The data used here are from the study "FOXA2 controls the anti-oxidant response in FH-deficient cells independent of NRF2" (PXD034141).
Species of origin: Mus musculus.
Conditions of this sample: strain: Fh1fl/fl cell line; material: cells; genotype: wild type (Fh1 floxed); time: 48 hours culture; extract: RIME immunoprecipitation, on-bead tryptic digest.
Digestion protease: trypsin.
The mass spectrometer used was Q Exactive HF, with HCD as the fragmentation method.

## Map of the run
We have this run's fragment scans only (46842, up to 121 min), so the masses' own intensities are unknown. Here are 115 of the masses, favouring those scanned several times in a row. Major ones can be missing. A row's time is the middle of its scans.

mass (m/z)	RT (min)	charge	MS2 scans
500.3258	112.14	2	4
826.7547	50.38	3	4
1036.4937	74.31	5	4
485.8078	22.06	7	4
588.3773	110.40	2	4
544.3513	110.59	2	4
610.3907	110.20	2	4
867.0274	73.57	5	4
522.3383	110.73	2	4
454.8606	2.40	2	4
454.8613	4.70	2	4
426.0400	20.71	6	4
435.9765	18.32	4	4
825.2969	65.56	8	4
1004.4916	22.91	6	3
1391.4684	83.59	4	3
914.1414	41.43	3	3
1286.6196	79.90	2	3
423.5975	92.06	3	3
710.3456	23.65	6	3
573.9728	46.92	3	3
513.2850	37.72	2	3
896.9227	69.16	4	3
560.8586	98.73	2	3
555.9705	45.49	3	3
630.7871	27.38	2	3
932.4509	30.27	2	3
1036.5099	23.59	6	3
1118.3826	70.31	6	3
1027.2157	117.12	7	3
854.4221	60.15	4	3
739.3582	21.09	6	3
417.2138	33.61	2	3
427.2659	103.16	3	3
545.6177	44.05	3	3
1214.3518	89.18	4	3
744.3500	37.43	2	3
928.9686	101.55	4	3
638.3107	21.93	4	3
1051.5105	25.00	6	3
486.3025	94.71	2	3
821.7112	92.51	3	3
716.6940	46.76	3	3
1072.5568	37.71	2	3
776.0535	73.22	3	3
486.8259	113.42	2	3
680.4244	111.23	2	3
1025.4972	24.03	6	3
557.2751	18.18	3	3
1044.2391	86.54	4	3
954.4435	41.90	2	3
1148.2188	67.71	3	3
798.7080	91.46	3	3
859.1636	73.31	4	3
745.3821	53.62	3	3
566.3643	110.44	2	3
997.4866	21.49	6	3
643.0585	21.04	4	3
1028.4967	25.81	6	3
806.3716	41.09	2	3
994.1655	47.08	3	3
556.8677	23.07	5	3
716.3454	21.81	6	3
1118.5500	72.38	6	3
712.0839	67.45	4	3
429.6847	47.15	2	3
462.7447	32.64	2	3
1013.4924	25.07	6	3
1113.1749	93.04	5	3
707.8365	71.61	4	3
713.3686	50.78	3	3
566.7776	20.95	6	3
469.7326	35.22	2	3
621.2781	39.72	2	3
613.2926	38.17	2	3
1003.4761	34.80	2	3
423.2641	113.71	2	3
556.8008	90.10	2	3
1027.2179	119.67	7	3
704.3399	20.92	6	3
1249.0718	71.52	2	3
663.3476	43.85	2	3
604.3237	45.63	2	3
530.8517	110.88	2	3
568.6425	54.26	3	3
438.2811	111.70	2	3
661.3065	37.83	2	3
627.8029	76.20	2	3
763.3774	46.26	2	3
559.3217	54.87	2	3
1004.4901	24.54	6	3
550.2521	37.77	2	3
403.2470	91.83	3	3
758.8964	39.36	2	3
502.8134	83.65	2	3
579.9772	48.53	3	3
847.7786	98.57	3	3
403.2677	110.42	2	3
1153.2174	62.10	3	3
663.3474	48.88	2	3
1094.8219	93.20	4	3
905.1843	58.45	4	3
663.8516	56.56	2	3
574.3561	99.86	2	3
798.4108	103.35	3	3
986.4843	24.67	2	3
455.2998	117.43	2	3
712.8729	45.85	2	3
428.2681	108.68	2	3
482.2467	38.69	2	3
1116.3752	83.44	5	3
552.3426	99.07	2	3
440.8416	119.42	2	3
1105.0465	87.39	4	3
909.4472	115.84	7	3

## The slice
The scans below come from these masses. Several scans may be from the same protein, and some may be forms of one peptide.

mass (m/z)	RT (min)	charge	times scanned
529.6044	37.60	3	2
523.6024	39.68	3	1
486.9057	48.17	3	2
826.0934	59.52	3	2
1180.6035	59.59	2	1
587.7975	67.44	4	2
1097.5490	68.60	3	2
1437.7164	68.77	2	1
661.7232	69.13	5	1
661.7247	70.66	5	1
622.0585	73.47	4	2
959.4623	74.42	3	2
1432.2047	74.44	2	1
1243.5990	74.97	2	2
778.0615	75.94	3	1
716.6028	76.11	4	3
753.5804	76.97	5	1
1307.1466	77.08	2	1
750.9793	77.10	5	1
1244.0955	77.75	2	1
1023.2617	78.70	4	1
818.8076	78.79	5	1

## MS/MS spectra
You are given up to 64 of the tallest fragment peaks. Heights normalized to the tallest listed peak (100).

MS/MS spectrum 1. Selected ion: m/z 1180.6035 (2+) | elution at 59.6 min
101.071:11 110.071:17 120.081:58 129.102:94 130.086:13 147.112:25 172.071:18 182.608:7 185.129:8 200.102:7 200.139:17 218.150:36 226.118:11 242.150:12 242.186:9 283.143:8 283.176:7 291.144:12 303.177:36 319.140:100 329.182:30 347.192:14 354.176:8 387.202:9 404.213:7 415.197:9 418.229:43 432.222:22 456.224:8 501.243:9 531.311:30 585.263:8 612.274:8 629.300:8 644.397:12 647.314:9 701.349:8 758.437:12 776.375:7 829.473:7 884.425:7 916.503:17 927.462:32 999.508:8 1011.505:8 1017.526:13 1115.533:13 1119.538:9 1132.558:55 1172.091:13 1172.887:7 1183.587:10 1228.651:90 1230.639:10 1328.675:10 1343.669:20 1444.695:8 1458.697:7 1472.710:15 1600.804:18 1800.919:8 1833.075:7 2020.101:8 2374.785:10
Best candidate: not identified

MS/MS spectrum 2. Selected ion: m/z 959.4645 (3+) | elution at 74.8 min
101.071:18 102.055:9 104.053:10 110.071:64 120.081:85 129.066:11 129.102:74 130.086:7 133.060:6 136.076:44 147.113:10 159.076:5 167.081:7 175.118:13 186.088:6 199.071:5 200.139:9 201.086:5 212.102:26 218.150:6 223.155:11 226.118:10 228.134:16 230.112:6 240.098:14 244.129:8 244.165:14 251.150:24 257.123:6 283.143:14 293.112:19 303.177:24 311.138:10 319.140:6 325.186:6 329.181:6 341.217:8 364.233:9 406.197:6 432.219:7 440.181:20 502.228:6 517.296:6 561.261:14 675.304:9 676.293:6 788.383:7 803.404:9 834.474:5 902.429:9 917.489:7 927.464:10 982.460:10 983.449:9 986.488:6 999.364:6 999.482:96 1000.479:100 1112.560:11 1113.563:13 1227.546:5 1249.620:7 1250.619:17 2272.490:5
Best candidate: FN[Deamidated]KEQQN[Deamidated]AFYEILHLPNLNEEQR (confidence 30%); or FN[Deamidated]KEQQNAFYEILHLPN[Deamidated]LNEEQR (confidence 20%); or FN[Deamidated]KEQQ[Deamidated]NAFYEILHLPNLNEEQR (confidence 10%); or FN[Deamidated]KEQ[Deamidated]QNAFYEILHLPNLNEEQR (confidence 10%)
The site of the modification is ambiguous.
Assignments for the leading candidate: 175.118 y1 | 303.177 y2 | 432.219 y3 | 561.261 y4 | 675.304 y5 | 788.383 y6 | 902.429 y7 | 999.482 y8 | 1112.560 y9 | 1249.620 y10 | 982.460 y8-NH3 | 502.228 b4-H2O | 325.186 int. LPN | 364.233 int. ILH | 406.197 int. YEI | 440.181 int. FYE | 101.071 imm. Q | 102.055 imm. E | 110.071 imm. H | 120.081 imm. F | 136.076 imm. Y | 1000.479 y8 M+1 | 1113.563 y9 M+1

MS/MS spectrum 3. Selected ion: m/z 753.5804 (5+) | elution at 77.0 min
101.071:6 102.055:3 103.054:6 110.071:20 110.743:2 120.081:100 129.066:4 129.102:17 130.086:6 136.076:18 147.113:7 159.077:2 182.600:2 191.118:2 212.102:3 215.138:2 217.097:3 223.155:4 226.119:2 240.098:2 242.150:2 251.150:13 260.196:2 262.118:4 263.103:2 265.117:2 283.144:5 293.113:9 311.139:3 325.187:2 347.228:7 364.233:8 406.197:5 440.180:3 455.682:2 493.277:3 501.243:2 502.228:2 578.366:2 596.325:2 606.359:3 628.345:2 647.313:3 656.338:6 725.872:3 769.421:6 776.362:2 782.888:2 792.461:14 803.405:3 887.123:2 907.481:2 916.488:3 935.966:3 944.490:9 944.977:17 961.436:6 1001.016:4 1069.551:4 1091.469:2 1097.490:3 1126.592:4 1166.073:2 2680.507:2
Best candidate: FNKEQQ[Deamidated]NAFYEILHLPNLNEEQRN[Deamidated]GFIQSLK (confidence 60%); or FNKEQQN[Deamidated]AFYEILHLPNLNEEQRN[Deamidated]GFIQSLK (confidence 20%)
The site of the modification is ambiguous.
Assignments for the leading candidate: 147.113 y1 | 260.196 y2 | 347.228 y3 | 792.461 y7 | 907.481 y8 | 596.325 y10^2 | 1001.016 y17^2 | 1069.551 y18^2 | 262.118 b2 | 647.313 b5 | 776.362 b6 | 961.436 b8 | 129.102 y1-H2O | 130.086 y1-NH3 | 935.966 y16-NH3^2 | 501.243 b4-H2O | 502.228 b4-NH3 | 1091.469 b9-NH3 | 212.102 int. PN | 223.155 int. LH-CO | 242.150 int. IQ | 251.150 int. LH | 265.117 int. YE-CO | 283.144 int. FY-CO | 293.113 int. YE | 311.139 int. FY | 325.187 int. LPN | 364.233 int. ILH | 406.197 int. YEI | 440.180 int. FYE | 493.277 int. EILH | 101.071 imm. Q | 102.055 imm. E | 110.071 imm. H | 120.081 imm. F | 136.076 imm. Y

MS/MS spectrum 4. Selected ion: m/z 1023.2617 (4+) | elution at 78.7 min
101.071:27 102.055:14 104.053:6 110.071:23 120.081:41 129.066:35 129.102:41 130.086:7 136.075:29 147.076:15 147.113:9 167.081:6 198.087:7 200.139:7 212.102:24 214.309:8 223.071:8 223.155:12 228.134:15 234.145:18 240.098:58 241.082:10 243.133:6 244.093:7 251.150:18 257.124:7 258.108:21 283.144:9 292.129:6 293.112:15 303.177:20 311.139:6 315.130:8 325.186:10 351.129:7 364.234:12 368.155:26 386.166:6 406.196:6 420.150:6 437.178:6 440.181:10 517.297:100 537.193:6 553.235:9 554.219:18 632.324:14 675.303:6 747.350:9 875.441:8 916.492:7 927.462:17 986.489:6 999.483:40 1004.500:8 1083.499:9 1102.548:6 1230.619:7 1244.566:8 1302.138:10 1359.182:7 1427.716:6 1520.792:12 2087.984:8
Best candidate: EQQNAFYEILHLPN[Deamidated]LTEEQRN[Deamidated]GFIQSLKDDPSVSK (confidence 40%); or EQQNAFYEILHLPNLTEEQ[Deamidated]RN[Deamidated]GFIQSLKDDPSVSK (confidence 15%); or EQQNAFYEILHLPN[Deamidated]LTEEQRNGFIQSLKDDPSVSK selected as M+1 (confidence 15%); or EQQNAFYEILHLPNLTEEQRN[Deamidated]GFIQ[Deamidated]SLKDDPSVSK (confidence 10%)
Assignments for the leading candidate: 147.113 y1 | 234.145 y2 | 517.297 y5 | 632.324 y6 | 747.350 y7 | 875.441 y8 | 1520.792 y14 | 1359.182 y24^2 | 1427.716 y25^2 | 258.108 b2 | 386.166 b3 | 129.102 y1-H2O | 130.086 y1-NH3 | 240.098 b2-H2O | 241.082 b2-NH3 | 368.155 b3-H2O | 553.235 b5-H2O | 554.219 b5-NH3 | 102.055 a1 | 223.155 int. LH-CO | 243.133 int. EI | 251.150 int. LH | 257.124 int. QQ | 283.144 int. FY-CO | 293.112 int. YE | 311.139 int. FY | 364.234 int. ILH | 406.196 int. YEI | 440.181 int. FYE | 101.071 imm. Q | 110.071 imm. H | 120.081 imm. F | 136.075 imm. Y

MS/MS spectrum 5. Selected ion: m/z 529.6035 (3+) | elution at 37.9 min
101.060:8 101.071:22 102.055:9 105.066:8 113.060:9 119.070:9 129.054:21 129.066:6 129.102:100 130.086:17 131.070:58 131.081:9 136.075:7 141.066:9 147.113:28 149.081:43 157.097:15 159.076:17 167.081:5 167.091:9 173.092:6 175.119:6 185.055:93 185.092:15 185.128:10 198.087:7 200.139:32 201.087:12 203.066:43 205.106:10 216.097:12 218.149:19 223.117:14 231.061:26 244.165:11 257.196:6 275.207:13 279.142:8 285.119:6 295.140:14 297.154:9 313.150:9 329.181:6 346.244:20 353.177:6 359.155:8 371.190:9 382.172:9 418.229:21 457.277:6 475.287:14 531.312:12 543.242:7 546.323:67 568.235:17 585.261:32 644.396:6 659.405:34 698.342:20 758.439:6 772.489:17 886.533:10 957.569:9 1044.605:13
Best candidate: DDPSQSANLLAEAKK (confidence 99%)
Assignments: 147.113 y1 | 275.207 y2 | 346.244 y3 | 475.287 y4 | 546.323 y5 | 659.405 y6 | 772.489 y7 | 886.533 y8 | 957.569 y9 | 1044.605 y10 | 231.061 b2 | 129.102 y1-H2O | 130.086 y1-NH3 | 257.196 y2-H2O | 457.277 y4-H2O | 203.066 a2 | 295.140 int. PSQ-H2O | 313.150 int. PSQ | 329.181 int. EAK | 585.261 int. PSQSAN | 101.071 imm. Q | 102.055 imm. E

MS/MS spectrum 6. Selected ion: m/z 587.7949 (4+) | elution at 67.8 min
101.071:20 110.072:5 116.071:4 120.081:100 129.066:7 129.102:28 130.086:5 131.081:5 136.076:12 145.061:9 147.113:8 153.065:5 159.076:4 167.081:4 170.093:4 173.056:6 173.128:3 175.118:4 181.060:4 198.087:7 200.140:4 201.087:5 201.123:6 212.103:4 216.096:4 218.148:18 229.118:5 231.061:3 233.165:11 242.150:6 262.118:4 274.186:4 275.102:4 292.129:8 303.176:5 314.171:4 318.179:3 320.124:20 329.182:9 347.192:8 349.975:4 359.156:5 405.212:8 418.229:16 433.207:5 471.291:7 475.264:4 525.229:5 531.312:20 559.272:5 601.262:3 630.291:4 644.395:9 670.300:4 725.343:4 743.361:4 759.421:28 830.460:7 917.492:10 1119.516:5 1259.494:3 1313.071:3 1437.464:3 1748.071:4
Best candidate: N[Deamidated]GFIQSLKDDPSQSAN[Deamidated]LLAEAK (confidence 98%)
Assignments: 147.113 y1 | 218.148 y2 | 347.192 y3 | 418.229 y4 | 531.312 y5 | 644.395 y6 | 759.421 y7 | 830.460 y8 | 917.492 y9 | 173.056 b2 | 320.124 b3 | 433.207 b4 | 129.102 y1-H2O | 130.086 y1-NH3 | 200.140 y2-H2O | 201.123 y2-NH3 | 329.182 y3-H2O | 630.291 b6-H2O | 145.061 a2 | 292.129 a3 | 405.212 a4 | 131.081 int. SA-CO | 159.076 int. SA | 198.087 int. QS-H2O | 201.087 int. AE | 216.096 int. QS | 229.118 int. N[Deamidated]L | 231.061 int. DD | 242.150 int. IQ | 314.171 int. LAE | 318.179 int. GFI | 359.156 int. KDD | 101.071 imm. Q | 120.081 imm. F

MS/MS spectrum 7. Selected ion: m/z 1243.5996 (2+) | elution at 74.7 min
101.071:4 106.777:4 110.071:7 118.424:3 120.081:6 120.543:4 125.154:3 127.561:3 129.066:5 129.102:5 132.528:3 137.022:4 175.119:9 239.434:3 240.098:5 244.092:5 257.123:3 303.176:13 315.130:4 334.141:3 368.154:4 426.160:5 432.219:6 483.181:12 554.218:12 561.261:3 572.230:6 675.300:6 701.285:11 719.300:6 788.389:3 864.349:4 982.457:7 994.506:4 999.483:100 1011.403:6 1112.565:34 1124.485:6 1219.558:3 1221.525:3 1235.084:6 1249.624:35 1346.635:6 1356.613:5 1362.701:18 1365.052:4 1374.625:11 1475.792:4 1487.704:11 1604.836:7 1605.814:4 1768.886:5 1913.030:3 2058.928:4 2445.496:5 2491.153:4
Best candidate: EQQN[Deamidated]AFYEILHLPNLNEEQR (confidence 98%)
Assignments: 175.119 y1 | 303.176 y2 | 432.219 y3 | 561.261 y4 | 675.300 y5 | 788.389 y6 | 999.483 y8 | 1112.565 y9 | 1249.624 y10 | 1362.701 y11 | 1475.792 y12 | 1604.836 y13 | 572.230 b5 | 719.300 b6 | 1011.403 b8 | 1124.485 b9 | 1374.625 b11 | 1487.704 b12 | 982.457 y8-NH3 | 240.098 b2-H2O | 368.154 b3-H2O | 483.181 b4-H2O | 554.218 b5-H2O | 701.285 b6-H2O | 864.349 b7-H2O | 1219.558 b10-H2O | 1356.613 b11-H2O | 1346.635 a11 | 1235.084 prec-NH3^2 | 244.092 int. QN[Deamidated] | 257.123 int. QQ | 315.130 int. QN[Deamidated]A | 334.141 int. N[Deamidated]AF | 101.071 imm. Q | 110.071 imm. H | 120.081 imm. F

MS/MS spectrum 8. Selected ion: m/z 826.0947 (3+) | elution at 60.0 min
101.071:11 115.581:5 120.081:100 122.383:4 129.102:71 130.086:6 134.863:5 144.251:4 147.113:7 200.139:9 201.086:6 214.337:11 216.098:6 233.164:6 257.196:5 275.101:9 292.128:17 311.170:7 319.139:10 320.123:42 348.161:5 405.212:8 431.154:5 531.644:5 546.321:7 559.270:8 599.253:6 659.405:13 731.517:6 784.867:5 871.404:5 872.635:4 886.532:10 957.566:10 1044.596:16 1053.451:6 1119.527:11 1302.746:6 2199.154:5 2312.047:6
Best candidate: N[Deamidated]GFIQSLKDDPSQSANLLAEAKK selected as M+1 (confidence 90%)
Assignments: 147.113 y1 | 546.321 y5 | 659.405 y6 | 886.532 y8 | 957.566 y9 | 1044.596 y10 | 320.123 b3 | 1119.527 b10 | 129.102 y1-H2O | 130.086 y1-NH3 | 257.196 y2-H2O | 292.128 a3 | 200.139 int. AK | 201.086 int. AE | 216.098 int. QS | 101.071 imm. Q | 120.081 imm. F

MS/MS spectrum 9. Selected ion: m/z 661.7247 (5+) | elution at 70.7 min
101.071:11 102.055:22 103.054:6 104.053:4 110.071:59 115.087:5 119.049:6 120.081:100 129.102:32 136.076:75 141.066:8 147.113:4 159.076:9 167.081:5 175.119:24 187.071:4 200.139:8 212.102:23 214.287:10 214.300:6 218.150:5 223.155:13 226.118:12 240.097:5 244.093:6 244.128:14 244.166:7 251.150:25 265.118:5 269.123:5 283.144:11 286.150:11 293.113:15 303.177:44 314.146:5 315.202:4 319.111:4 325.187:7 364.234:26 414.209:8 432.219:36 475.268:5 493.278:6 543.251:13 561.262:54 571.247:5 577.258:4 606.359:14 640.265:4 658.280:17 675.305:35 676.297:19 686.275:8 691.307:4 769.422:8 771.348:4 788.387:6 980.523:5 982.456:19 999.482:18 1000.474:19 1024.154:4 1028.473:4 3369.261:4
Best candidate: ADN[Deamidated]KFNKEQQNAFYEILHLPNLNEEQR selected as M+1 (confidence 30%); or ADN[Deamidated]KFNKEQQN[Deamidated]AFYEILHLPNLNEEQR (confidence 30%); or ADN[Deamidated]KFNKEQQ[Deamidated]NAFYEILHLPNLNEEQR (confidence 10%); or ADN[Deamidated]KFNKEQ[Deamidated]QNAFYEILHLPNLNEEQR (confidence 10%)
Assignments for the leading candidate: 175.119 y1 | 303.177 y2 | 432.219 y3 | 561.262 y4 | 675.305 y5 | 788.387 y6 | 999.482 y8 | 187.071 b2 | 577.258 b5 | 691.307 b6 | 286.150 y2-NH3 | 414.209 y3-H2O | 543.251 y4-H2O | 658.280 y5-NH3 | 982.456 y8-NH3 | 159.076 a2 | 212.102 int. PN | 223.155 int. LH-CO | 244.093 int. NE | 244.128 int. N[Deamidated]K | 251.150 int. LH | 265.118 int. YE-CO | 293.113 int. YE | 314.146 int. QNA | 325.187 int. LPN | 364.234 int. ILH | 493.278 int. EILH | 101.071 imm. Q | 102.055 imm. E | 110.071 imm. H | 120.081 imm. F | 136.076 imm. Y

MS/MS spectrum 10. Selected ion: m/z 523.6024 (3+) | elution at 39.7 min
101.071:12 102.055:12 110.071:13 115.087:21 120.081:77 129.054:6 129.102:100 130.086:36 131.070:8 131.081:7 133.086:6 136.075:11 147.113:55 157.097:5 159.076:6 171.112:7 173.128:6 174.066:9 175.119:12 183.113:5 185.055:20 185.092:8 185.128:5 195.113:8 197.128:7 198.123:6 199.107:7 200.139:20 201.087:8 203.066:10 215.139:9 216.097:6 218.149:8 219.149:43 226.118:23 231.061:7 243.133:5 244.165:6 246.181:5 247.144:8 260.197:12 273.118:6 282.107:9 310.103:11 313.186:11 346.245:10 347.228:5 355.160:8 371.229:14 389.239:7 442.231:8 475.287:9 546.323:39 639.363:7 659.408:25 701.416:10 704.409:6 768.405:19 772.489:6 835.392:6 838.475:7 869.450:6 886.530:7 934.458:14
Best candidate: DDPS[Dehydrated]QSANLLAEAKK (confidence 35%); or DDPSQS[Dehydrated]ANLLAEAKK (confidence 35%); or D[Dehydrated]DPSQSANLLAEAKK (confidence 5%); or DD[Dehydrated]PSQSANLLAEAKK (confidence 5%)
The site of the modification is ambiguous.
Assignments for the leading candidate: 147.113 y1 | 346.245 y3 | 475.287 y4 | 546.323 y5 | 659.408 y6 | 772.489 y7 | 886.530 y8 | 231.061 b2 | 129.102 y1-H2O | 130.086 y1-NH3 | 310.103 b3-H2O | 203.066 a2 | 273.118 int. SAN | 282.107 int. DPS[Dehydrated] | 101.071 imm. Q | 102.055 imm. E

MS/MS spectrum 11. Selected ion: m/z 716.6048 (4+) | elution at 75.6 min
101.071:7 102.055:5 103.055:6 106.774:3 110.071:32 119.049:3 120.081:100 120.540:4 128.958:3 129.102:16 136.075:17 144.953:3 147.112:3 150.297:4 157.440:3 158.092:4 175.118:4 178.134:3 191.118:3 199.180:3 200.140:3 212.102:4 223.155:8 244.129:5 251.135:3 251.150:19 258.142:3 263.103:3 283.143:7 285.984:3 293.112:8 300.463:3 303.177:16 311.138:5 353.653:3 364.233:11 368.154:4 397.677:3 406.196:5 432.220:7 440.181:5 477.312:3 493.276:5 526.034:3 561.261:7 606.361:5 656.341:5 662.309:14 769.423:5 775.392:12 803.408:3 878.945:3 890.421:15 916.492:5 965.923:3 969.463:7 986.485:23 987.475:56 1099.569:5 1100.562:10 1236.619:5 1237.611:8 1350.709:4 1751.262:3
Best candidate: FN[Deamidated]KEQQNAFYEILHLPN[Deamidated]LTEEQR (confidence 60%); or FNKEQQNAFYEILHLPN[Deamidated]LTEEQR selected as M+1 (confidence 25%); or FNKEQQN[Deamidated]AFYEILHLPN[Deamidated]LTEEQR (confidence 5%)
Assignments for the leading candidate: 175.118 y1 | 303.177 y2 | 432.220 y3 | 561.261 y4 | 662.309 y5 | 775.392 y6 | 890.421 y7 | 987.475 y8 | 1100.562 y9 | 1237.611 y10 | 1350.709 y11 | 263.103 b2 | 158.092 y1-NH3 | 969.463 y8-H2O | 223.155 int. LH-CO | 244.129 int. N[Deamidated]K | 251.150 int. LH | 258.142 int. KE | 283.143 int. FY-CO | 293.112 int. YE | 311.138 int. FY | 364.233 int. ILH | 406.196 int. YEI | 440.181 int. FYE | 493.276 int. EILH | 101.071 imm. Q | 102.055 imm. E | 110.071 imm. H | 120.081 imm. F | 136.075 imm. Y

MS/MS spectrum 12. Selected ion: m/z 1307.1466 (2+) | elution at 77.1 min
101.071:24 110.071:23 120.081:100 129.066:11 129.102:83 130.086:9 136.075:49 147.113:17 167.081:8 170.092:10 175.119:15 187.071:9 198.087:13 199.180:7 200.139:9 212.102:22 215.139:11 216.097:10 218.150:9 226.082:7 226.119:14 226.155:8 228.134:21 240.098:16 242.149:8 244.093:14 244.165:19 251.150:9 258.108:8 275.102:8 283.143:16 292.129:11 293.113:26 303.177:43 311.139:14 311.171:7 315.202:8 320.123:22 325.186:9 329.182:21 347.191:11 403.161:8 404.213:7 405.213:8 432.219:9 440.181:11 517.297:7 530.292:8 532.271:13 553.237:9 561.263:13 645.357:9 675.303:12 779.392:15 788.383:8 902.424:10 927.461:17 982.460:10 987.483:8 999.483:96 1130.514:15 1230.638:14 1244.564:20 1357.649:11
Relative to scan 7, this peptide measures about 127.09 Da heavier. Recurring here: scan 7's y1, y2, y3, y4, y5, y6 and y8.
Best candidate: KEQQNAFYEILHLPNLNEEQR (confidence 90%)
Assignments: 175.119 y1 | 303.177 y2 | 432.219 y3 | 561.263 y4 | 675.303 y5 | 788.383 y6 | 902.424 y7 | 999.483 y8 | 982.460 y8-NH3 | 325.186 int. LPN | 440.181 int. FYE | 101.071 imm. Q | 110.071 imm. H | 120.081 imm. F | 136.075 imm. Y

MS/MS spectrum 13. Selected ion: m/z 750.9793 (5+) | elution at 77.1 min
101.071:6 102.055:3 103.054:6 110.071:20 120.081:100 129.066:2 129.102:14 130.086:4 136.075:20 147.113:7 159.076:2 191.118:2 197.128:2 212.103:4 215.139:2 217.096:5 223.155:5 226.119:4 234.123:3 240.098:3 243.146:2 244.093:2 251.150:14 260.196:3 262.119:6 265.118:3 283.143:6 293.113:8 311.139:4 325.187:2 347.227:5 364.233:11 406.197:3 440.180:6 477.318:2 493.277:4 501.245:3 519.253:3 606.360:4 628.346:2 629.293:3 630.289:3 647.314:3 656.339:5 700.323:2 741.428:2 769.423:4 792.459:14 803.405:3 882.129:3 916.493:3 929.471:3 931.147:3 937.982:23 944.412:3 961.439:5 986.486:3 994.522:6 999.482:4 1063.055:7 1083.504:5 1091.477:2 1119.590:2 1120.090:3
Best candidate: FNKEQQN[Deamidated]AFYEILHLPNLTEEQRN[Deamidated]GFIQSLK (confidence 45%); or FNKEQQ[Deamidated]NAFYEILHLPNLTEEQRN[Deamidated]GFIQSLK (confidence 30%)
The site of the modification is ambiguous.
Assignments for the leading candidate: 147.113 y1 | 260.196 y2 | 347.227 y3 | 792.459 y7 | 937.982 y16^2 | 994.522 y17^2 | 1063.055 y18^2 | 1119.590 y19^2 | 262.119 b2 | 519.253 b4 | 647.314 b5 | 961.439 b8 | 129.102 y1-H2O | 130.086 y1-NH3 | 929.471 y16-NH3^2 | 501.245 b4-H2O | 630.289 b5-NH3 | 944.412 b8-NH3 | 1091.477 b9-NH3 | 234.123 a2 | 197.128 int. LT-H2O | 212.103 int. PN | 215.139 int. LT | 223.155 int. LH-CO | 243.146 int. NK | 244.093 int. QN[Deamidated] | 251.150 int. LH | 265.118 int. YE-CO | 283.143 int. FY-CO | 293.113 int. YE | 311.139 int. FY | 325.187 int. LPN | 364.233 int. ILH | 406.197 int. YEI | 440.180 int. FYE | 477.318 int. ILHL | 493.277 int. EILH | 101.071 imm. Q | 102.055 imm. E | 110.071 imm. H | 120.081 imm. F | 136.075 imm. Y | 1120.090 y19^2 M+1

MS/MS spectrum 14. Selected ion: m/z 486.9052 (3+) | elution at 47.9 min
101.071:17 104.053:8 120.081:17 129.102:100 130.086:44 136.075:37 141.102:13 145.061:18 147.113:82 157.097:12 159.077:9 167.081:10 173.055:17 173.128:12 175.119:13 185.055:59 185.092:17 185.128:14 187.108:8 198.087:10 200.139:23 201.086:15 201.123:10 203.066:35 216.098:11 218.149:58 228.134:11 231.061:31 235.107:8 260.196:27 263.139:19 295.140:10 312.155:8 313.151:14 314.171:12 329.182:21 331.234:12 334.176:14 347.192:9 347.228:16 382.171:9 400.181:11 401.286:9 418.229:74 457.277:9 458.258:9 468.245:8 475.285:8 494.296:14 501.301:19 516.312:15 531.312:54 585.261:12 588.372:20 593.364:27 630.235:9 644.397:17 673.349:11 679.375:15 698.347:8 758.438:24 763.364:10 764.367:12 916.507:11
Relative to scan 5, this peptide measures about 128.09 Da lighter. The peaks in common include scan 5's b2 and y1. Moved by the same mass: that scan's y3 to 218.149 (y2 here), y4 to 347.192 (y3 here), y5 to 418.229 (y4 here), y6 to 531.312 (y5 here), y7 to 644.397 (y6 here).
Best candidate: DDPSQSANLLAEAK (confidence 99%)
Assignments: 147.113 y1 | 218.149 y2 | 347.192 y3 | 418.229 y4 | 531.312 y5 | 644.397 y6 | 758.438 y7 | 916.507 y9 | 231.061 b2 | 630.235 b6 | 129.102 y1-H2O | 130.086 y1-NH3 | 200.139 y2-H2O | 201.123 y2-NH3 | 329.182 y3-H2O | 203.066 a2 | 295.140 int. PSQ-H2O | 313.151 int. PSQ | 314.171 int. LAE | 400.181 int. PSQS | 585.261 int. PSQSAN | 101.071 imm. Q

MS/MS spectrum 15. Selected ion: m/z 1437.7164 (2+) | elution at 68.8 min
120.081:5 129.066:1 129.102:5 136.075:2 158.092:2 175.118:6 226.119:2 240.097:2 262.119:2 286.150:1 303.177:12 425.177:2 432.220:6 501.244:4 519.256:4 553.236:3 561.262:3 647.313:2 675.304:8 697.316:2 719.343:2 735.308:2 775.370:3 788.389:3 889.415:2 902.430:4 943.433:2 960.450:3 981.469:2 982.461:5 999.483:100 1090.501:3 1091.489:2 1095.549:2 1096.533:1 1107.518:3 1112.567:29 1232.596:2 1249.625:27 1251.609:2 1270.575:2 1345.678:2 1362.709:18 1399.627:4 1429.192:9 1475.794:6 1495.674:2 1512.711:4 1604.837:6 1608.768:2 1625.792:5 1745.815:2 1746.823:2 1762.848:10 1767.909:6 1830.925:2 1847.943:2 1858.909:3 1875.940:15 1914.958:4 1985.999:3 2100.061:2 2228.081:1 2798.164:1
Compared with scan 12, the neutral mass is about 261.14 Da heavier. Shared peaks include that scan's y1, y2, y3, y4, y5, y6, y7 and y8.
Best candidate: FNKEQQNAFYEILHLPNLNEEQR (confidence 99%)
Assignments: 175.118 y1 | 303.177 y2 | 432.220 y3 | 561.262 y4 | 675.304 y5 | 788.389 y6 | 902.430 y7 | 999.483 y8 | 1112.567 y9 | 1249.625 y10 | 1362.709 y11 | 1475.794 y12 | 1604.837 y13 | 1767.909 y14 | 1914.958 y15 | 1985.999 y16 | 2100.061 y17 | 262.119 b2 | 519.256 b4 | 647.313 b5 | 775.370 b6 | 889.415 b7 | 960.450 b8 | 1107.518 b9 | 1270.575 b10 | 1399.627 b11 | 1512.711 b12 | 1625.792 b13 | 1762.848 b14 | 1875.940 b15 | 158.092 y1-NH3 | 286.150 y2-NH3 | 981.469 y8-H2O | 982.461 y8-NH3 | 1095.549 y9-NH3 | 1232.596 y10-NH3 | 1345.678 y11-NH3 | 501.244 b4-H2O | 943.433 b8-NH3 | 1090.501 b9-NH3 | 1495.674 b12-NH3 | 1608.768 b13-NH3 | 1745.815 b14-NH3 | 1858.909 b15-NH3 | 1847.943 a15 | 1429.192 prec-NH3^2 | 697.316 int. PNLNEE | 120.081 imm. F | 136.075 imm. Y | 1746.823 b14-NH3 M+1

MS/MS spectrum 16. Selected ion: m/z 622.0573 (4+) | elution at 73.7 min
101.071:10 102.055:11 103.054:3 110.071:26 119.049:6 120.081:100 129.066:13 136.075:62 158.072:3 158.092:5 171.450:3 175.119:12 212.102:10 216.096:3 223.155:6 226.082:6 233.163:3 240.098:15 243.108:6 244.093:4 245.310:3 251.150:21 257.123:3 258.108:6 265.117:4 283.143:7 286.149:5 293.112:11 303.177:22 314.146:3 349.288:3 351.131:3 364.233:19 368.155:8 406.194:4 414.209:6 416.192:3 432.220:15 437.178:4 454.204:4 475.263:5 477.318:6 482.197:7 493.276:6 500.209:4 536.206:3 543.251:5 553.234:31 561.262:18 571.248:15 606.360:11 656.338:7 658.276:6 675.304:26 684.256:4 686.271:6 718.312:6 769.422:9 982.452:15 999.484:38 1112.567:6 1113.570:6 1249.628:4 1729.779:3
Compared with scan 7, the neutral mass is about 0.98 Da lighter. Recurring here: scan 7's y1, y2, y3, y4, y5, y8, y9 and y10. Moved by the same mass: that scan's b5 to 571.248, b6 to 718.312.
Best candidate: EQQNAFYEILHLPNLNEEQR (confidence 99%)
Assignments: 175.119 y1 | 303.177 y2 | 432.220 y3 | 561.262 y4 | 675.304 y5 | 999.484 y8 | 1112.567 y9 | 1249.628 y10 | 258.108 b2 | 500.209 b4 | 571.248 b5 | 718.312 b6 | 158.092 y1-NH3 | 286.149 y2-NH3 | 414.209 y3-H2O | 543.251 y4-H2O | 658.276 y5-NH3 | 982.452 y8-NH3 | 240.098 b2-H2O | 368.155 b3-H2O | 482.197 b4-H2O | 553.234 b5-H2O | 102.055 a1 | 212.102 int. PN | 216.096 int. NE-CO | 223.155 int. LH-CO | 226.082 int. NE-H2O | 243.108 int. QN | 244.093 int. NE | 251.150 int. LH | 257.123 int. QQ | 265.117 int. YE-CO | 293.112 int. YE | 314.146 int. QNA | 364.233 int. ILH | 406.194 int. YEI | 477.318 int. ILHL | 493.276 int. EILH | 101.071 imm. Q | 110.071 imm. H | 120.081 imm. F | 136.075 imm. Y | 1113.570 y9 M+1

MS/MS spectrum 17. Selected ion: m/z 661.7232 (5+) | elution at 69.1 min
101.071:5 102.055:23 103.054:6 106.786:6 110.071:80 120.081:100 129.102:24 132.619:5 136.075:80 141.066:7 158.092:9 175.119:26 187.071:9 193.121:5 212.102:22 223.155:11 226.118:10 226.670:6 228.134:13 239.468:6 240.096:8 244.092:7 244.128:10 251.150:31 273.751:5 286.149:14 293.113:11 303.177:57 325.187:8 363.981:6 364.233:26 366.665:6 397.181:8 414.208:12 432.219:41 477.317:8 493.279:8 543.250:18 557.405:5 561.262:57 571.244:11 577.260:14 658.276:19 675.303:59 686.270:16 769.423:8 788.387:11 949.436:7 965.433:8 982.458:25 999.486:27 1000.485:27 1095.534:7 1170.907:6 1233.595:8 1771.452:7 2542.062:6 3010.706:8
Best candidate: ADN[Deamidated]KFNKEQQN[Deamidated]AFYEILHLPNLNEEQR (confidence 20%); or ADN[Deamidated]KFN[Deamidated]KEQQNAFYEILHLPNLNEEQR (confidence 20%); or ADN[Deamidated]KFNKEQQNAFYEILHLPNLNEEQR selected as M+1 (confidence 15%); or ADN[Deamidated]KFNKEQQ[Deamidated]NAFYEILHLPNLNEEQR (confidence 5%)
Assignments for the leading candidate: 175.119 y1 | 303.177 y2 | 432.219 y3 | 561.262 y4 | 675.303 y5 | 788.387 y6 | 999.486 y8 | 187.071 b2 | 577.260 b5 | 158.092 y1-NH3 | 286.149 y2-NH3 | 414.208 y3-H2O | 543.250 y4-H2O | 658.276 y5-NH3 | 982.458 y8-NH3 | 1095.534 y9-NH3 | 212.102 int. PN | 223.155 int. LH-CO | 228.134 int. NL | 244.092 int. QN[Deamidated] | 244.128 int. N[Deamidated]K | 251.150 int. LH | 293.113 int. YE | 325.187 int. LPN | 364.233 int. ILH | 477.317 int. ILHL | 493.279 int. EILH | 101.071 imm. Q | 102.055 imm. E | 110.071 imm. H | 120.081 imm. F | 136.075 imm. Y | 1000.485 y8 M+1

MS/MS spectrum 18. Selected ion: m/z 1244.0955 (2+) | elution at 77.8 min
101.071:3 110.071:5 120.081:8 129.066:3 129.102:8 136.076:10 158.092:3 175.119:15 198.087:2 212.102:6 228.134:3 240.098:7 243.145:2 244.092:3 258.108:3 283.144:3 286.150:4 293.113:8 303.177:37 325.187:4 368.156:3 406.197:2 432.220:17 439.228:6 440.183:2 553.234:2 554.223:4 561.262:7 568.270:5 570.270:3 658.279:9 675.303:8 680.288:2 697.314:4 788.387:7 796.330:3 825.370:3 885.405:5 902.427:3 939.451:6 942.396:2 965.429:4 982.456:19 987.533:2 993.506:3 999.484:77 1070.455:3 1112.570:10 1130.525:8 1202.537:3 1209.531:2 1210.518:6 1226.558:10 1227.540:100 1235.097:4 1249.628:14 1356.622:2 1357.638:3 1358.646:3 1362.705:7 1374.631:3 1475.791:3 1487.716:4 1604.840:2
Best candidate: EQQN[Deamidated]AFYEILHLPNLNEEQR selected as M+1 (confidence 90%)
Assignments: 175.119 y1 | 303.177 y2 | 432.220 y3 | 561.262 y4 | 675.303 y5 | 788.387 y6 | 902.427 y7 | 999.484 y8 | 1112.570 y9 | 1249.628 y10 | 1362.705 y11 | 1475.791 y12 | 1604.840 y13 | 993.506 y16^2 | 258.108 b2 | 1374.631 b11 | 1487.716 b12 | 158.092 y1-NH3 | 286.150 y2-NH3 | 658.279 y5-NH3 | 885.405 y7-NH3 | 982.456 y8-NH3 | 240.098 b2-H2O | 368.156 b3-H2O | 554.223 b5-H2O | 1356.622 b11-H2O | 1235.097 prec-NH3^2 | 212.102 int. PN | 228.134 int. NL | 244.092 int. QN[Deamidated] | 293.113 int. YE | 325.187 int. LPN | 406.197 int. YEI | 439.228 int. PNLN | 440.183 int. FYE | 568.270 int. PNLNE | 697.314 int. PNLNEE | 101.071 imm. Q | 110.071 imm. H | 120.081 imm. F | 136.076 imm. Y

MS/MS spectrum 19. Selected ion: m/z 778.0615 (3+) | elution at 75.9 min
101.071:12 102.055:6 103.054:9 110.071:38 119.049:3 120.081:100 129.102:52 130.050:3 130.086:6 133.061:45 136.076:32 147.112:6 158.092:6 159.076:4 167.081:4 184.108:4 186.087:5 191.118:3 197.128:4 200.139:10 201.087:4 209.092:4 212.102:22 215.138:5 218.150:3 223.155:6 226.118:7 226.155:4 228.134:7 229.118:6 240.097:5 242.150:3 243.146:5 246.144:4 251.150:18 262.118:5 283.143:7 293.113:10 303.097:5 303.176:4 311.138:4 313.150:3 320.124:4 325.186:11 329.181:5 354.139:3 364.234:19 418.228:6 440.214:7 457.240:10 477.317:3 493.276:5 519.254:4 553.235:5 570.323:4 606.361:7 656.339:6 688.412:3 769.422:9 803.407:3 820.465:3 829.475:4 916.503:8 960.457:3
Relative to scan 15, the neutral mass is about 542.26 Da lighter. Shared peaks include that scan's b2, b4 and b8. Moved by the same mass: that scan's y9 to 570.323 (y5 here), y11 to 820.465 (y7 here).
Best candidate: FNKEQQNAFYEILHLPNLN (confidence 85%)
Assignments: 133.061 y1 | 246.144 y2 | 457.240 y4 | 570.323 y5 | 820.465 y7 | 262.118 b2 | 519.254 b4 | 960.457 b8 | 228.134 y2-H2O | 229.118 y2-NH3 | 440.214 y4-NH3 | 158.092 int. NA-CO | 184.108 int. PN-CO | 186.087 int. NA | 212.102 int. PN | 223.155 int. LH-CO | 243.146 int. NK | 251.150 int. LH | 283.143 int. FY-CO | 293.113 int. YE | 311.138 int. FY | 325.186 int. LPN | 364.234 int. ILH | 477.317 int. ILHL | 493.276 int. EILH | 101.071 imm. Q | 102.055 imm. E | 110.071 imm. H | 120.081 imm. F | 136.076 imm. Y

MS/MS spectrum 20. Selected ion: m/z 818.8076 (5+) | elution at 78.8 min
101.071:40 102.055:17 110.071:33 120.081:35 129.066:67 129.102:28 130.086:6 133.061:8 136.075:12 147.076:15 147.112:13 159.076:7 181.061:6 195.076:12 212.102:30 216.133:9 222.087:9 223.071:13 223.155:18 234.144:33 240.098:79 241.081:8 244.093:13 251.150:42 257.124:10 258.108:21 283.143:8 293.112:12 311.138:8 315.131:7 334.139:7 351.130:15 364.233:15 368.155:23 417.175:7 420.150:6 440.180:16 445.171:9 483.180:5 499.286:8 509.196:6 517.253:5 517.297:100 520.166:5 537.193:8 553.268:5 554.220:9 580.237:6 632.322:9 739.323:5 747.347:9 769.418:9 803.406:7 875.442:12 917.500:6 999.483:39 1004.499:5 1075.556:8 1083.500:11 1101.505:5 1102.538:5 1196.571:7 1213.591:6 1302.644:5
Best candidate: EQQN[Deamidated]AFYEILHLPNLTEEQRN[Deamidated]GFIQSLKDDPSVSK (confidence 20%); or EQQNAFYEILHLPN[Deamidated]LTEEQRN[Deamidated]GFIQSLKDDPSVSK (confidence 15%); or EQQNAFYEILHLPNLTEEQRN[Deamidated]GFIQ[Deamidated]SLKDDPSVSK (confidence 5%)
The site of the modification is ambiguous.
Assignments for the leading candidate: 147.112 y1 | 234.144 y2 | 517.297 y5 | 632.322 y6 | 747.347 y7 | 875.442 y8 | 1075.556 y10 | 258.108 b2 | 129.102 y1-H2O | 130.086 y1-NH3 | 216.133 y2-H2O | 499.286 y5-H2O | 240.098 b2-H2O | 241.081 b2-NH3 | 368.155 b3-H2O | 483.180 b4-H2O | 554.220 b5-H2O | 102.055 a1 | 212.102 int. PN | 223.155 int. LH-CO | 244.093 int. QN[Deamidated] | 251.150 int. LH | 257.124 int. QQ | 283.143 int. FY-CO | 293.112 int. YE | 311.138 int. FY | 315.131 int. QN[Deamidated]A | 334.139 int. N[Deamidated]AF | 364.233 int. ILH | 440.180 int. FYE | 101.071 imm. Q | 110.071 imm. H | 120.081 imm. F | 136.075 imm. Y

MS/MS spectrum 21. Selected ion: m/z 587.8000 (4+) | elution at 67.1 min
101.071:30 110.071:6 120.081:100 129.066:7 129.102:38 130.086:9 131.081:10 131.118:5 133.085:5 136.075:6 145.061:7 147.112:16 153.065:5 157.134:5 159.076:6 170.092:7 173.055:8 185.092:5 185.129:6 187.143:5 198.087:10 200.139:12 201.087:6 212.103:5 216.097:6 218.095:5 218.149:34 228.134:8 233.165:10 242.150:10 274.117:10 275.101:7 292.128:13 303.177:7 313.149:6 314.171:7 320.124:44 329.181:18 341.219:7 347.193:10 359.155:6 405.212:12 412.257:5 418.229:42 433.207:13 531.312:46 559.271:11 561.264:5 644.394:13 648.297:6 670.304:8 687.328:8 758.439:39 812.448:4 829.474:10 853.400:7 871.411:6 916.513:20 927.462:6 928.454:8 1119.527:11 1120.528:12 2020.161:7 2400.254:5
Best candidate: N[Deamidated]GFIQSLKDDPSQSANLLAEAK selected as M+1 (confidence 90%)
Assignments: 147.112 y1 | 218.149 y2 | 347.193 y3 | 418.229 y4 | 531.312 y5 | 644.394 y6 | 758.439 y7 | 829.474 y8 | 916.513 y9 | 173.055 b2 | 320.124 b3 | 433.207 b4 | 561.264 b5 | 648.297 b6 | 1119.527 b10 | 129.102 y1-H2O | 130.086 y1-NH3 | 200.139 y2-H2O | 329.181 y3-H2O | 812.448 y8-NH3 | 145.061 a2 | 292.128 a3 | 405.212 a4 | 131.081 int. SA-CO | 157.134 int. LA-CO | 159.076 int. SA | 185.092 int. PS | 185.129 int. LA | 198.087 int. QS-H2O | 201.087 int. AE | 216.097 int. QS | 228.134 int. NL | 242.150 int. IQ | 313.149 int. PSQ | 314.171 int. LAE | 341.219 int. NLL | 359.155 int. KDD | 412.257 int. ANLL | 101.071 imm. Q | 120.081 imm. F | 1120.528 b10 M+1

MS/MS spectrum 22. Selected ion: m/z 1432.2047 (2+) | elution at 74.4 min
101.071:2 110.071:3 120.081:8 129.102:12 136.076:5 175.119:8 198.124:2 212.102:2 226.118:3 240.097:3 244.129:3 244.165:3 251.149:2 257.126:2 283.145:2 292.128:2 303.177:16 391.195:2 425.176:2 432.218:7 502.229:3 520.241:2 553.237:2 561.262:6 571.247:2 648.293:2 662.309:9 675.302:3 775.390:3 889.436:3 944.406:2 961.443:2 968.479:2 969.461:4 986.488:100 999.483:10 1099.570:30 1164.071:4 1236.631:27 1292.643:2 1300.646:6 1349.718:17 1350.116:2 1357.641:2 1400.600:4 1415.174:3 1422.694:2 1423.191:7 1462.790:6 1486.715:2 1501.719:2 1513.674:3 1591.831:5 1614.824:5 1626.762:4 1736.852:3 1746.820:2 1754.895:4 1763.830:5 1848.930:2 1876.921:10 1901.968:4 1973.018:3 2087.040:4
Best candidate: FN[Deamidated]KEQQNAFYEILHLPNLTEEQR selected as M+1 (confidence 90%)
Assignments: 175.119 y1 | 303.177 y2 | 432.218 y3 | 561.262 y4 | 662.309 y5 | 775.390 y6 | 889.436 y7 | 986.488 y8 | 1099.570 y9 | 1236.631 y10 | 1349.718 y11 | 1462.790 y12 | 1591.831 y13 | 1754.895 y14 | 1901.968 y15 | 1973.018 y16 | 2087.040 y17 | 1300.646 y21^2 | 391.195 b3 | 520.241 b4 | 648.293 b5 | 961.443 b8 | 1400.600 b11 | 1513.674 b12 | 1626.762 b13 | 1763.830 b14 | 1876.921 b15 | 968.479 y8-H2O | 969.461 y8-NH3 | 502.229 b4-H2O | 944.406 b8-NH3 | 1746.820 b14-NH3 | 1848.930 a15 | 1422.694 prec-H2O^2 | 1423.191 prec-NH3^2 | 212.102 int. PN | 244.129 int. N[Deamidated]K | 251.149 int. LH | 101.071 imm. Q | 110.071 imm. H | 120.081 imm. F | 136.076 imm. Y

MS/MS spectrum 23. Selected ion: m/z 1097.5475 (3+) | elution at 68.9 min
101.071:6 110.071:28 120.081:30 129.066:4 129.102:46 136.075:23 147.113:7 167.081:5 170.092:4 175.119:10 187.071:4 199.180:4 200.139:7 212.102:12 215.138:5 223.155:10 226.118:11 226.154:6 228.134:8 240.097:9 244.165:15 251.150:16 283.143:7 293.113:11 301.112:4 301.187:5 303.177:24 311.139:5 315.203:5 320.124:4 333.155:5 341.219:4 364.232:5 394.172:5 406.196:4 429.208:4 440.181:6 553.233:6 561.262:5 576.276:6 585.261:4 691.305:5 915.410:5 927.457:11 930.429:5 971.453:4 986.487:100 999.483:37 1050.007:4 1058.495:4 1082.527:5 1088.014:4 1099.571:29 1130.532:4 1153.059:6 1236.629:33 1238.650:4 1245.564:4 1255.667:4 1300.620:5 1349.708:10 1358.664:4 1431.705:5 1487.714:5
Best candidate: ADNKFN[Deamidated]KEQQNAFYEILHLPNLTEEQR (confidence 85%)
Assignments: 175.119 y1 | 303.177 y2 | 561.262 y4 | 986.487 y8 | 1099.571 y9 | 1236.629 y10 | 1349.708 y11 | 1431.705 y23^2 | 187.071 b2 | 301.112 b3 | 429.208 b4 | 576.276 b5 | 691.305 b6 | 971.453 b16^2 | 1153.059 b19^2 | 930.429 b8-H2O | 1058.495 b9-H2O | 1088.014 b18-NH3^2 | 200.139 int. NL-CO | 212.102 int. PN | 215.138 int. LT | 223.155 int. LH-CO | 228.134 int. NL | 251.150 int. LH | 283.143 int. FY-CO | 293.113 int. YE | 311.139 int. FY | 333.155 int. NAF | 364.232 int. ILH | 406.196 int. YEI | 440.181 int. FYE | 101.071 imm. Q | 110.071 imm. H | 120.081 imm. F | 136.075 imm. Y

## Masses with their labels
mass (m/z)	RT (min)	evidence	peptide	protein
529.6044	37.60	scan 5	DDPSQSANLLAEAKK	spa of Staphylococcus aureus, a contaminant
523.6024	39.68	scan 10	DDPS[Dehydrated]QSANLLAEAKK (site uncertain)	spa of Staphylococcus aureus, a contaminant
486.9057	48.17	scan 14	DDPSQSANLLAEAK	spa of Staphylococcus aureus, a contaminant
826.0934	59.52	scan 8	N[Deamidated]GFIQSLKDDPSQSANLLAEAKK selected as M+1	spa of Staphylococcus aureus, a contaminant
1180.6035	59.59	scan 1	unknown	-
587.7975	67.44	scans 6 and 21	N[Deamidated]GFIQSLKDDPSQSAN[Deamidated]LLAEAK	spa of Staphylococcus aureus, a contaminant
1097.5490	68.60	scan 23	ADNKFN[Deamidated]KEQQNAFYEILHLPNLTEEQR	spa of Staphylococcus aureus, a contaminant
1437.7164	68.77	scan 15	FNKEQQNAFYEILHLPNLNEEQR	spa of Staphylococcus aureus, a contaminant
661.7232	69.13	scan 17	ADN[Deamidated]KFNKEQQN[Deamidated]AFYEILHLPNLNEEQR (only a guess)	spa of Staphylococcus aureus, a contaminant, if the peptide is right
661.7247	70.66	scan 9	ADN[Deamidated]KFNKEQQNAFYEILHLPNLNEEQR selected as M+1 (only a guess)	spa of Staphylococcus aureus, a contaminant, if the peptide is right
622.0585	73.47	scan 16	EQQNAFYEILHLPNLNEEQR	spa of Staphylococcus aureus, a contaminant
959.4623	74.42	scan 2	FN[Deamidated]KEQQN[Deamidated]AFYEILHLPNLNEEQR (only a guess)	spa of Staphylococcus aureus, a contaminant, if the peptide is right
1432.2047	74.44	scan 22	FN[Deamidated]KEQQNAFYEILHLPNLTEEQR selected as M+1	spa of Staphylococcus aureus, a contaminant
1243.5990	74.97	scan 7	EQQN[Deamidated]AFYEILHLPNLNEEQR	spa of Staphylococcus aureus, a contaminant
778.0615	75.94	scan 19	FNKEQQNAFYEILHLPNLN	spa of Staphylococcus aureus, a contaminant
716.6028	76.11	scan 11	FN[Deamidated]KEQQNAFYEILHLPN[Deamidated]LTEEQR (modification uncertain)	spa of Staphylococcus aureus, a contaminant
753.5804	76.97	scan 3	FNKEQQ[Deamidated]NAFYEILHLPNLNEEQRN[Deamidated]GFIQSLK (uncertain)	spa of Staphylococcus aureus, a contaminant, if the peptide is right
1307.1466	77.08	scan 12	KEQQNAFYEILHLPNLNEEQR	spa of Staphylococcus aureus, a contaminant
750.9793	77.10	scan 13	FNKEQQN[Deamidated]AFYEILHLPNLTEEQRN[Deamidated]GFIQSLK (only a guess)	spa of Staphylococcus aureus, a contaminant, if the peptide is right
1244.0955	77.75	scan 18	EQQN[Deamidated]AFYEILHLPNLNEEQR selected as M+1	spa of Staphylococcus aureus, a contaminant
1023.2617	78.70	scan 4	EQQNAFYEILHLPN[Deamidated]LTEEQRN[Deamidated]GFIQSLKDDPSVSK (only a guess)	spa of Staphylococcus aureus, a contaminant, if the peptide is right
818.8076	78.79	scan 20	EQQN[Deamidated]AFYEILHLPNLTEEQRN[Deamidated]GFIQSLKDDPSVSK (only a guess)	spa of Staphylococcus aureus, a contaminant, if the peptide is right

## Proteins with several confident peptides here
- Scans 5, 6, 7, 8, 10, 11, 12, 14, 15, 16, 18, 19, 21, 22 and 23: 10 peptides of Immunoglobulin G-binding protein A (spa, P38507, Staphylococcus aureus), a common contaminant. These scans cover residues 181-203, 216-238 and 270-296 of its 508 residues. Scans 2, 3, 4, 9, 13, 17 and 20 may belong here too.